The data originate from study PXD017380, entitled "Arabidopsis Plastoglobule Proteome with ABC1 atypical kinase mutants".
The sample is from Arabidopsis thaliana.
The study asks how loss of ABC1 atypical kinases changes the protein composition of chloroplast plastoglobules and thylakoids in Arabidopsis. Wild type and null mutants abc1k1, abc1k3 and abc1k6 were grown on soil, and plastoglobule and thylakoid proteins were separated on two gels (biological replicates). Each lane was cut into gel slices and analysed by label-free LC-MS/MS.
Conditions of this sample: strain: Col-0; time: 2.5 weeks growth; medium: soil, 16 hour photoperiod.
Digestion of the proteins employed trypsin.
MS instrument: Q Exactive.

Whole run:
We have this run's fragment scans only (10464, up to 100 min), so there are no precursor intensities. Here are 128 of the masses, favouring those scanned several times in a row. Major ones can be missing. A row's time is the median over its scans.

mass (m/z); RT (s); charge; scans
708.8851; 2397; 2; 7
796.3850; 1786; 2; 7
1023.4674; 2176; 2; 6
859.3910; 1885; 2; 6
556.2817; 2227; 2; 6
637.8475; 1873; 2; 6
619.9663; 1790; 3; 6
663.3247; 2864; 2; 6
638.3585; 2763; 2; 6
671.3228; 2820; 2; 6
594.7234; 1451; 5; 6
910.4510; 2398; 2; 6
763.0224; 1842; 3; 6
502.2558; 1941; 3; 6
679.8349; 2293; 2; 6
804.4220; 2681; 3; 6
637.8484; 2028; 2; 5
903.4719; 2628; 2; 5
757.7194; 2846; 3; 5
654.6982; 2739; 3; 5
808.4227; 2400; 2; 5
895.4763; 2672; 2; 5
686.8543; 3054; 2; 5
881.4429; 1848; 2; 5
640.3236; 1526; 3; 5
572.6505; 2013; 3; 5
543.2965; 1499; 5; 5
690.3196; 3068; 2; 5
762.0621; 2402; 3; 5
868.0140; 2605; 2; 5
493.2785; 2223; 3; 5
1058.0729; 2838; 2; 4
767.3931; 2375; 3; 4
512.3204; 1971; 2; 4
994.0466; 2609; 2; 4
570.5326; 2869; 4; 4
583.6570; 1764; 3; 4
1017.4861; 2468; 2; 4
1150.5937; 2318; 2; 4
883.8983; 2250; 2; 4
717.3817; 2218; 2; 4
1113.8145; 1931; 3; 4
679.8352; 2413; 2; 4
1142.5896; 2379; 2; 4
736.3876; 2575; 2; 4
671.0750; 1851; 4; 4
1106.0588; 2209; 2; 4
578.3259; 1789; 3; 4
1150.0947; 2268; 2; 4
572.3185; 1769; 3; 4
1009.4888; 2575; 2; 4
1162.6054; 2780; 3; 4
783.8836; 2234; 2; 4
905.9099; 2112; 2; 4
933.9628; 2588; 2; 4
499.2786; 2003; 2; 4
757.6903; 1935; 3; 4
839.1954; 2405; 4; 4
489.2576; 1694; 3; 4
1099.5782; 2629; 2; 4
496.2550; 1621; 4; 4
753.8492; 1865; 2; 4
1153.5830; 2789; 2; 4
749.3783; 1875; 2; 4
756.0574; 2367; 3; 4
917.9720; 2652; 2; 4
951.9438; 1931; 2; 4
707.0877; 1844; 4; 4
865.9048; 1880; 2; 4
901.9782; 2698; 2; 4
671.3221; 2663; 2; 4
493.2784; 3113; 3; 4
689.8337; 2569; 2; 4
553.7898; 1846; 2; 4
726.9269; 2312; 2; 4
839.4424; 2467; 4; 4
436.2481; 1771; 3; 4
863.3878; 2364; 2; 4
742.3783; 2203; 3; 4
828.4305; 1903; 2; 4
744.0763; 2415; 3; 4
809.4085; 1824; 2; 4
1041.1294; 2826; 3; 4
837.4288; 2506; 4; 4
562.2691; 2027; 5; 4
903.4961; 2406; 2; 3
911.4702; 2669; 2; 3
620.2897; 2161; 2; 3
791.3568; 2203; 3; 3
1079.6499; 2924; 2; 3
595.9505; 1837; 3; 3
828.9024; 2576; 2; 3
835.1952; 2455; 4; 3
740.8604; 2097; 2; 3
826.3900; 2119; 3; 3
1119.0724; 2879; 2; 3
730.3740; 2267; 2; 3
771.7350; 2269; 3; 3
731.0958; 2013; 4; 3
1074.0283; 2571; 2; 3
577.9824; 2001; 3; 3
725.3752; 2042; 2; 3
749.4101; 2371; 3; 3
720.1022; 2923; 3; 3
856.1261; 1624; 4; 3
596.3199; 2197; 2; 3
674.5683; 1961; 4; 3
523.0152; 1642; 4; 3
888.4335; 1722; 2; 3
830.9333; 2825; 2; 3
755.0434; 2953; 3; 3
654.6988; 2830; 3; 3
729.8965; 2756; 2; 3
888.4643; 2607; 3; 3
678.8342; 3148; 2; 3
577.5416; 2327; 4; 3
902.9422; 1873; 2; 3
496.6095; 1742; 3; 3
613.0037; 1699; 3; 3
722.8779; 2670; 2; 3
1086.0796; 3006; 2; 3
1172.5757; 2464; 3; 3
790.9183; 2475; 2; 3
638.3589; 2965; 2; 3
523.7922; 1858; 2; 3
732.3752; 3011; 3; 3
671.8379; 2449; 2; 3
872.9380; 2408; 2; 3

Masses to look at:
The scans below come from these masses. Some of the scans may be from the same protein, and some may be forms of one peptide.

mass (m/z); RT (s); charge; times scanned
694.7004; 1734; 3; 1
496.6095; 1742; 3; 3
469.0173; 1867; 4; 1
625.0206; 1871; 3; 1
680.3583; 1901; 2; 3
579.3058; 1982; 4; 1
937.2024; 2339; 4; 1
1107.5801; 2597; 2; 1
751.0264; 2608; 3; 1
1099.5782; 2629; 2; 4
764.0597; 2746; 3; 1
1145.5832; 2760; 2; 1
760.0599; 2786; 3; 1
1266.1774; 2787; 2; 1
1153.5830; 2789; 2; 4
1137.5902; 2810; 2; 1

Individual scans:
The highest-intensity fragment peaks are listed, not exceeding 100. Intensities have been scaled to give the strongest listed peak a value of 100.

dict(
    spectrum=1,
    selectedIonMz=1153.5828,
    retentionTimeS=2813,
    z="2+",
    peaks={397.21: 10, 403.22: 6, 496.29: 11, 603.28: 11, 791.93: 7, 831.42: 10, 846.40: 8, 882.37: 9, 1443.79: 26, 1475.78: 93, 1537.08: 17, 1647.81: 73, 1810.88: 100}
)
Labelled peaks: y15 at 1810.88, y12 at 1475.78, y14 at 1647.81, PAVYGD internal at 603.28, b4 at 397.21, y6-NH3 at 846.40, y3 at 403.22
Sequence: LDPAVYGDPTSLITW[Dioxidation]EIVER
Est. probability: 35%
Close rivals: something unlisted (65%)
Protein: Lipoxygenase 2, chloroplastic (LOX2, P38418), if the peptide is right

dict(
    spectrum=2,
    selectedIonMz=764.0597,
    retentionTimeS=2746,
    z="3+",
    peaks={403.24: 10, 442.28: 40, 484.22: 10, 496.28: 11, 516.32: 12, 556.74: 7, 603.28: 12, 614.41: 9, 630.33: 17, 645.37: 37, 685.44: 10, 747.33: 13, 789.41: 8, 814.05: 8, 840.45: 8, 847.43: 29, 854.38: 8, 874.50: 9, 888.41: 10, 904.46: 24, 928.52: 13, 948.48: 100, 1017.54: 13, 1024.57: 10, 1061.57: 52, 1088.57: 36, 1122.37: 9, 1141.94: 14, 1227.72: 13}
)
Labelled peaks: y7 at 948.48, y8 at 1061.57, y5 at 645.37, y6 at 847.43, y4 at 516.32, PAVYGD internal at 603.28, b5 at 496.28, y3 at 403.24
Sequence: LDPAVYGDPTSLITW[Oxidation]EIVER
Est. probability: 40%
Close rivals: something unlisted (60%)
Protein: Lipoxygenase 2, chloroplastic (LOX2, P38418), if the peptide is right

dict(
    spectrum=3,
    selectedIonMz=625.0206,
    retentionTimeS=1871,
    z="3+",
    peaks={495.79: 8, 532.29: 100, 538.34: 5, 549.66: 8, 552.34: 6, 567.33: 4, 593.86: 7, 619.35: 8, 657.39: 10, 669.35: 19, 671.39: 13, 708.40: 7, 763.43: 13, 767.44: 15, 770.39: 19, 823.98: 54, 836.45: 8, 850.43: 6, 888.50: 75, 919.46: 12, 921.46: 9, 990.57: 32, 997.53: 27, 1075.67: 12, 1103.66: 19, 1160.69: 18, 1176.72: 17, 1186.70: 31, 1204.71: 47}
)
Labelled peaks: y4 at 532.29, y16++ at 888.50, y15++ at 823.98, b12 at 1204.71, b10 at 990.57, b12-H2O at 1186.70, y9 at 997.53, b11 at 1103.66, y6 at 770.39, y5 at 669.35, y14++ at 767.44, b13++ at 671.39, a11 at 1075.67, precursor-NH3+++ at 619.35, b10++ at 495.79, y15+++ at 549.66, b12-H2O++ at 593.86, b11++ at 552.34, b5 at 567.33
Sequence: PELARPVIGGLTHPYPR
Est. probability: 99%
Protein: Lipoxygenase 2, chloroplastic (LOX2, P38418)

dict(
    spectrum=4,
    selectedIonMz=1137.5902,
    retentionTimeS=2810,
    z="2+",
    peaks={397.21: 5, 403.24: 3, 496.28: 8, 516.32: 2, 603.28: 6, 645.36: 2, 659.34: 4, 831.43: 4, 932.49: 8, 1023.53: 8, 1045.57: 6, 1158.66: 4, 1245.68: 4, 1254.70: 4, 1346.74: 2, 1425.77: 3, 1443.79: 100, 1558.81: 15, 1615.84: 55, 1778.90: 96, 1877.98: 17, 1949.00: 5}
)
Labelled peaks: y12 at 1443.79, y15 at 1778.90, y14 at 1615.84, y16 at 1877.98, y13 at 1558.81, y7 at 932.49, y18++ at 1023.53, b5 at 496.28, PAVYGD internal at 603.28, y8 at 1045.57, b4 at 397.21, y17 at 1949.00, b6 at 659.34, y10 at 1245.68, y6 at 831.43, y9 at 1158.66, y12-H2O at 1425.77, y5 at 645.36, y11 at 1346.74
Sequence: LDPAVYGDPTSLITWEIVER
Est. probability: 99%
Protein: Lipoxygenase 2, chloroplastic (LOX2, P38418)

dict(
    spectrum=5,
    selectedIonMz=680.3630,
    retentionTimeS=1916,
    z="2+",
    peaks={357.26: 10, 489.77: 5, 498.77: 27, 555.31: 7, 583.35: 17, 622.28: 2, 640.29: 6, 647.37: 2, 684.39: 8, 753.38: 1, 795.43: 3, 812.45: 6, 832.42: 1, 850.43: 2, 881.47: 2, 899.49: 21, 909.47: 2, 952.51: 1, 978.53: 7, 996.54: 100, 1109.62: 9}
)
Labelled peaks: y9 at 996.54, y9++ at 498.77, y8 at 899.49, y5 at 583.35, y10 at 1109.62, y6 at 684.39, y10++ at 555.31, y9-H2O at 978.53, y7 at 812.45, PSQTPE internal at 640.29, y9-H2O++ at 489.77, y7-NH3 at 795.43, y8-H2O at 881.47
Sequence: SYLPSQTPEPLK
Est. probability: 99%
Protein: Lipoxygenase 2, chloroplastic (LOX2, P38418)

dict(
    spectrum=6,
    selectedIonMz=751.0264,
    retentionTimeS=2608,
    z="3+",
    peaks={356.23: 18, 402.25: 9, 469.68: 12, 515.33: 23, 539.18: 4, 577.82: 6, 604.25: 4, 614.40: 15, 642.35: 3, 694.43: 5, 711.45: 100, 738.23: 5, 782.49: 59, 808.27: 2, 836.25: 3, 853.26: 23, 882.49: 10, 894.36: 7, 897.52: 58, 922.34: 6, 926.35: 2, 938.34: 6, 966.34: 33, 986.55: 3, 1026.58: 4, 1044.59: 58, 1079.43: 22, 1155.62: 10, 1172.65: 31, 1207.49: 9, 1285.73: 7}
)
Labelled peaks: y6 at 711.45, y7 at 782.49, y9 at 1044.59, y8 at 897.52, b9 at 966.34, y10 at 1172.65, b8 at 853.26, y4 at 515.33, b10 at 1079.43, y6++ at 356.23, y5 at 614.40, y10-NH3 at 1155.62, y3 at 402.25, b11 at 1207.49, y11 at 1285.73, a9 at 938.34, y10-H2O++ at 577.82, y6-NH3 at 694.43, b7 at 738.23, y9-H2O at 1026.58
Sequence: ALGEAQDDILQFDAPVLINR + an iron(III) ion in place of three protons (+52.911 Da) (site open)
Est. probability: 90%
Protein: Lipoxygenase 2, chloroplastic (LOX2, P38418)

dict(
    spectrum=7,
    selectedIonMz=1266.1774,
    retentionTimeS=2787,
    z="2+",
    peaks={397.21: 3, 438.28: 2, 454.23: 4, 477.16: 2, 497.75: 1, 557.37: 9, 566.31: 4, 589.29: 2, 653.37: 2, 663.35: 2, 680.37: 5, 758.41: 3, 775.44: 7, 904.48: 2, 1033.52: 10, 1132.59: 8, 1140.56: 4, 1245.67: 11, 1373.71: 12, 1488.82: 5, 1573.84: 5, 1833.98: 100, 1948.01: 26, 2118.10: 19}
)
Labelled peaks: y15 at 1833.98, y16 at 1948.01, y18 at 2118.10, y11 at 1373.71, y10 at 1245.67, y8 at 1033.52, y5 at 557.37, y9 at 1132.59, y6 at 775.44, y13 at 1573.84, b7-H2O at 680.37, b5-NH3 at 454.23, y6-NH3 at 758.41, b4-NH3 at 397.21, y7 at 904.48, EEW[Dioxidation] internal at 477.16
Sequence: QTLAGLNPYSIQLVEEW[Dioxidation]PLISK
Est. probability: 90%
Protein: Lipoxygenase 2, chloroplastic (LOX2, P38418)

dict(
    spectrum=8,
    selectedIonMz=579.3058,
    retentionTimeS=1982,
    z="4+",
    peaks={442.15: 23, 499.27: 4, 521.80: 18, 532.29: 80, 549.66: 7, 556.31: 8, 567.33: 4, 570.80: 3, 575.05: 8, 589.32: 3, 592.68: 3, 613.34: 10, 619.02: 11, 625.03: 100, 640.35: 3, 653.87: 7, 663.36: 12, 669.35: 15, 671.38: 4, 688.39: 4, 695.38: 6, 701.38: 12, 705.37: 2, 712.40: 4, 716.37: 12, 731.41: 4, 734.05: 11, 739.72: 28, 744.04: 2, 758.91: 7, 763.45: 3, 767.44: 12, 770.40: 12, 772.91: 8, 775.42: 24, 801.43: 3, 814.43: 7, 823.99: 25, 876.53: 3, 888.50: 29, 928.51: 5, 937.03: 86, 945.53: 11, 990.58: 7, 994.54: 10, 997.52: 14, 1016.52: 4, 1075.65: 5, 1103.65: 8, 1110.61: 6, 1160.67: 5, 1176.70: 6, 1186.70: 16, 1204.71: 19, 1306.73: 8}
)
Against scan 3, the neutral mass is about 441.15 Da heavier. The peaks in common include scan 3's y4, y5, y6, y9, y14++, y15++, y15+++ and y16++. Shifted by that mass, divided by the ion's charge: that scan's b10++ to 716.37 (b14++ here), b11++ to 772.91 (b15++ here).
Labelled peaks: y17+++ at 625.03, y17++ at 937.03, y4 at 532.29, y16++ at 888.50, y20+++ at 739.72, y15++ at 823.99, b4 at 442.15, y5 at 669.35, y9 at 997.52, y14++ at 767.44, b14++ at 716.37, y6 at 770.40, y19+++ at 701.38, y18+++ at 663.36, y18++ at 994.54, y12 at 1306.73, b15++ at 772.91, precursor-NH3++++ at 575.05, y15+++ at 549.66, y12++ at 653.87, b16-H2O++ at 814.43, y10 at 1110.61, y17-NH3++ at 928.51, y9++ at 499.27, PELAR internal at 567.33, y16+++ at 592.68
Sequence: PDNDPELARPVIGGLTHPYPR
Est. probability: 99%
Protein: Lipoxygenase 2, chloroplastic (LOX2, P38418)

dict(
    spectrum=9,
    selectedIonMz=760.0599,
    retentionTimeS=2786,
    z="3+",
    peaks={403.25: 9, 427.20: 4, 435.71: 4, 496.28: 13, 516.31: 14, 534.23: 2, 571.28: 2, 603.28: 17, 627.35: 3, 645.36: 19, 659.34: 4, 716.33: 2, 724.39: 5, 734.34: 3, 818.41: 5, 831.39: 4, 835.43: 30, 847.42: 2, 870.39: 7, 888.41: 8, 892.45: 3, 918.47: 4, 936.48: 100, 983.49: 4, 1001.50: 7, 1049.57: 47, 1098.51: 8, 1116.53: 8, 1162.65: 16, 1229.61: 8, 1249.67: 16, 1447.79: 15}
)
Relative to scan 4, the neutral mass is about 3.99 Da heavier. Recurring here: scan 4's b5, b6 and y5. Moved by the same mass: that scan's y6 to 835.43, y7 to 936.48, y8 to 1049.57, y9 to 1162.65, y10 to 1249.67.
Labelled peaks: y7 at 936.48, y8 at 1049.57, y6 at 835.43, y5 at 645.36, PAVYGD internal at 603.28, y10 at 1249.67, y9 at 1162.65, y12 at 1447.79, y4 at 516.31, b5 at 496.28, b11 at 1116.53, b12 at 1229.61, b11-H2O at 1098.51, y6-NH3 at 818.41, y12++ at 724.39, b8 at 831.39, y7-H2O at 918.47, b6 at 659.34, y5-H2O at 627.35
Sequence: LDPAVYGDPTSLITW[Trp->Kynurenin]EIVER
Est. probability: 90%
Protein: Lipoxygenase 2, chloroplastic (LOX2, P38418)

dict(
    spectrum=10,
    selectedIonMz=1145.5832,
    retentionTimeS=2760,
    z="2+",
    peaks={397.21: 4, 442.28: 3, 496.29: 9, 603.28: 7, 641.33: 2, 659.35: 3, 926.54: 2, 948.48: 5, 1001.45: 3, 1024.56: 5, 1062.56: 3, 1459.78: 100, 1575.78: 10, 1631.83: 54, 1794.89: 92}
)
Labelled peaks: y12 at 1459.78, y15 at 1794.89, y14 at 1631.83, b5 at 496.29, PAVYGD internal at 603.28, y7 at 948.48, b4 at 397.21, b6 at 659.35, b6-H2O at 641.33
Sequence: LDPAVYGDPTSLITW[Oxidation]EIVER
Est. probability: 35%
Close rivals: something unlisted (65%)
Protein: Lipoxygenase 2, chloroplastic (LOX2, P38418), if the peptide is right

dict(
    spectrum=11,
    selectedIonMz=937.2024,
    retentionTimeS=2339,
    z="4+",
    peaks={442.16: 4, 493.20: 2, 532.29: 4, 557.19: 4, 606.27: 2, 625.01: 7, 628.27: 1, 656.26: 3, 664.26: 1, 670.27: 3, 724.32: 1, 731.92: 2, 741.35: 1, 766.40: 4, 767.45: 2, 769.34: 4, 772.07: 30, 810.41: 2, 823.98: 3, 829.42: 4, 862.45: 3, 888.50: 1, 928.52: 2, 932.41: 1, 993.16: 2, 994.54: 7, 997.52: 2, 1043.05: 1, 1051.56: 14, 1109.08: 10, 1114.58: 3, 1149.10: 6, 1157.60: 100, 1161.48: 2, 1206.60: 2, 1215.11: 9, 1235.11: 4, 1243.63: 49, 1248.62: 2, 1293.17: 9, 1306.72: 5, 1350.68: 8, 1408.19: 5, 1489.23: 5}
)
Relative to scan 8, this peptide measures about 1431.59 Da heavier. Shared peaks include that scan's y4, y9, y12, y14++, y15++, y16++, y17+++ and y18++.
Labelled peaks: y21++ at 1157.60, y23++ at 1243.63, y21+++ at 772.07, y19++ at 1051.56, y20++ at 1109.08, y22++ at 1215.11, y24++ at 1293.17, y25++ at 1350.68, y18++ at 994.54, y17+++ at 625.01, y21-NH3++ at 1149.10, y27++ at 1489.23, y12 at 1306.72, y4 at 532.29, YDY internal at 442.16, b6 at 769.34, y23-NH3++ at 1235.11, y23+++ at 829.42, YDYD internal at 557.19, y15++ at 823.98, b5 at 670.27, y24+++ at 862.45, DYDV internal at 493.20, y27+++ at 993.16, y17-NH3++ at 928.52, b9 at 1161.48, y9 at 997.52, y14++ at 767.45, y22+++ at 810.41, y22-NH3++ at 1206.60, y13++ at 731.92, y16++ at 888.50, b7 at 932.41, a6 at 741.35, y19-NH3++ at 1043.05
Sequence: IYDYDVYNDVGDPDNDPELARPVIGGLTHPYPR
Est. probability: 99%
Protein: Lipoxygenase 2, chloroplastic (LOX2, P38418)

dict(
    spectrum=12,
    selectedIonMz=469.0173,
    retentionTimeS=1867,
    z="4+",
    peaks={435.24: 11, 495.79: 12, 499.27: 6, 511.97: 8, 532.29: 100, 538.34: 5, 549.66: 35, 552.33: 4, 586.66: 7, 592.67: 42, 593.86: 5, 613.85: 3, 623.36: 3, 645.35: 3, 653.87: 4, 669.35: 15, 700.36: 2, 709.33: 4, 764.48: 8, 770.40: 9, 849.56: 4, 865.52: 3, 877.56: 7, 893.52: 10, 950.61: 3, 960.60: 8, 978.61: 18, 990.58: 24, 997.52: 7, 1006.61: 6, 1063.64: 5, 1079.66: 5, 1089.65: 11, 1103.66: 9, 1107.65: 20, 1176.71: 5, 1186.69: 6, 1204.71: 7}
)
The same neutral mass as scan 3, in a different charge state and at about the same time. The peaks in common include that scan's b11, b11++, b12, y4, y5, y6, y9 and y15+++.
Labelled peaks: y4 at 532.29, y16+++ at 592.67, y15+++ at 549.66, b10 at 990.58, y5 at 669.35, b10++ at 495.79, y3 at 435.24, y6 at 770.40, b11 at 1103.66, y14+++ at 511.97, y9 at 997.52, b12 at 1204.71, b12-H2O at 1186.69, y9++ at 499.27, a12 at 1176.71, b11++ at 552.33, y12++ at 653.87, y12-NH3++ at 645.35
Sequence: PELARPVIGGLTHPYPR
Est. probability: 99%
Protein: Lipoxygenase 2, chloroplastic (LOX2, P38418)

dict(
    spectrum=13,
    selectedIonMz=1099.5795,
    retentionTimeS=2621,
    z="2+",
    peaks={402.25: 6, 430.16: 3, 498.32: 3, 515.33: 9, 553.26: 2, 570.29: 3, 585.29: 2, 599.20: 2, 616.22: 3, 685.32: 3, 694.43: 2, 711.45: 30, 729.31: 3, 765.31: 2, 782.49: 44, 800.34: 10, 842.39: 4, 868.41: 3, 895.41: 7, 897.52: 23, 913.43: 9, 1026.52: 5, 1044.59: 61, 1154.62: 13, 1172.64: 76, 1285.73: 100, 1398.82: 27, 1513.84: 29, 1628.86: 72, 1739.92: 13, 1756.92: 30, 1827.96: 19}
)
Compared with scan 6, this peptide measures about 52.91 Da lighter. Shared peaks include that scan's y3, y4, y6, y7, y8, y9, y10 and y11. Moved by the same mass: scan 6's b7 to 685.32, b8 to 800.34, b9 to 913.43, b10 to 1026.52.
Labelled peaks: y11 at 1285.73, y10 at 1172.64, y14 at 1628.86, y9 at 1044.59, y7 at 782.49, y6 at 711.45, y15 at 1756.92, y13 at 1513.84, y12 at 1398.82, y8 at 897.52, y16 at 1827.96, y15-NH3 at 1739.92, y10-H2O at 1154.62, b8 at 800.34, y4 at 515.33, b9 at 913.43, b9-H2O at 895.41, y3 at 402.25, b10 at 1026.52, b7 at 685.32, b6 at 570.29, b6-NH3 at 553.26, y6-NH3 at 694.43
Sequence: ALGEAQDDILQFDAPVLINR
Est. probability: 99%
Protein: Lipoxygenase 2, chloroplastic (LOX2, P38418)

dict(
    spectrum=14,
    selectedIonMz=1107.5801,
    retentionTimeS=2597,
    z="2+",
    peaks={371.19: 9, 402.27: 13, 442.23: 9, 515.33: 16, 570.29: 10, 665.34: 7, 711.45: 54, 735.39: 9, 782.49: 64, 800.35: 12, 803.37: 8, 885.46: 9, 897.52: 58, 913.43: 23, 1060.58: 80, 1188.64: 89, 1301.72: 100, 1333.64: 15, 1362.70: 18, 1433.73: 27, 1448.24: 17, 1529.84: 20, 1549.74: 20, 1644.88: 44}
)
Labelled peaks: no assignments
Sequence: unknown

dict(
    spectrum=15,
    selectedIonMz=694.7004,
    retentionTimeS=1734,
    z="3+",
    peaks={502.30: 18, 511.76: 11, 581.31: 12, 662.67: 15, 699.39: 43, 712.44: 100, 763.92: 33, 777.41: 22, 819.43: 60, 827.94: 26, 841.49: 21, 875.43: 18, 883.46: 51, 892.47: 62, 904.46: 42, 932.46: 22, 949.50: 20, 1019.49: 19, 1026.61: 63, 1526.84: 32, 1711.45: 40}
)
Labelled peaks: y6 at 712.44, y8 at 1026.61, y15++ at 892.47, y14-NH3++ at 819.43, y15-H2O++ at 883.46, y12++ at 699.39, y13++ at 763.92, y13 at 1526.84, y14++ at 827.94, y7 at 841.49, y4 at 502.30
Sequence: ANIEQEGNTVK[Carbamidomethyl]EPIQNIK
Est. probability: 40%
Close rivals: something unlisted (60%)
Protein: Lipoxygenase 2, chloroplastic (LOX2, P38418), if the peptide is right

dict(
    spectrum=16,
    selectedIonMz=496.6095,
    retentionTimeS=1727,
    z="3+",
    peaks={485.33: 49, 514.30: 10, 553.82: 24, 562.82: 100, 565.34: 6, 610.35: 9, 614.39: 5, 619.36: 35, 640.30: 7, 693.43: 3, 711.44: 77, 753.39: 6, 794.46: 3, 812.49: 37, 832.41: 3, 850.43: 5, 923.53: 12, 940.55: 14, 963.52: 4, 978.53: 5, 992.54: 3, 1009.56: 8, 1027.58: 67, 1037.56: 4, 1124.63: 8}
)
Compared with scan 5, this peptide measures about 128.10 Da heavier. Moved by the same mass: scan 5's y5 to 711.44 (y6 here), y6 to 812.49 (y7 here), y7 to 940.55 (y8 here), y8 to 1027.58 (y9 here), y9 to 1124.63 (y10 here).
Labelled peaks: y10++ at 562.82, y6 at 711.44, y9 at 1027.58, y7 at 812.49, y11++ at 619.36, y10-H2O++ at 553.82, y8 at 940.55, y8-NH3 at 923.53, y9++ at 514.30, y11-H2O++ at 610.35, y10 at 1124.63, y9-H2O at 1009.56, PSQTPE internal at 640.30, PEPLK internal at 565.34, y5 at 614.39, y6-H2O at 693.43
Sequence: SYLPSQTPEPLKK
Est. probability: 99%
Protein: Lipoxygenase 2, chloroplastic (LOX2, P38418)

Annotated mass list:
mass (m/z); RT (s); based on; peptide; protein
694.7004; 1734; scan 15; ANIEQEGNTVK[Carbamidomethyl]EPIQNIK (only a guess); LOX2, if the peptide is right
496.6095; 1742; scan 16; SYLPSQTPEPLKK; LOX2
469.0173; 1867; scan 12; PELARPVIGGLTHPYPR; LOX2
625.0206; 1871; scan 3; PELARPVIGGLTHPYPR; LOX2
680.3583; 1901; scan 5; SYLPSQTPEPLK; LOX2
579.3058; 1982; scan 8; PDNDPELARPVIGGLTHPYPR; LOX2
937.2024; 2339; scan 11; IYDYDVYNDVGDPDNDPELARPVIGGLTHPYPR; LOX2
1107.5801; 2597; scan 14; unlabelled; -
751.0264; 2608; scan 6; ALGEAQDDILQFDAPVLINR and an iron(III) ion in place of three protons (+52.911 Da), position not fixed by the fragments; LOX2
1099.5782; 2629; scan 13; ALGEAQDDILQFDAPVLINR; LOX2
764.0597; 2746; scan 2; LDPAVYGDPTSLITW[Oxidation]EIVER (only a guess); LOX2, if the peptide is right
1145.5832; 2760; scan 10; LDPAVYGDPTSLITW[Oxidation]EIVER (only a guess); LOX2, if the peptide is right
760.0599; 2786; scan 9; LDPAVYGDPTSLITW[Trp->Kynurenin]EIVER; LOX2
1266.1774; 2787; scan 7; QTLAGLNPYSIQLVEEW[Dioxidation]PLISK; LOX2
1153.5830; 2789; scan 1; LDPAVYGDPTSLITW[Dioxidation]EIVER (only a guess); LOX2, if the peptide is right
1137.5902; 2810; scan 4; LDPAVYGDPTSLITWEIVER; LOX2

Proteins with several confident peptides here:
- Scans 3, 4, 5, 6, 7, 8, 9, 11, 12, 13 and 16: 8 peptides of Lipoxygenase 2, chloroplastic (LOX2, P38418). These scans cover residues 202-214, 240-272, 370-389 and 403-444 of its 896 residues. Scans 1, 2, 10 and 15 may belong here too.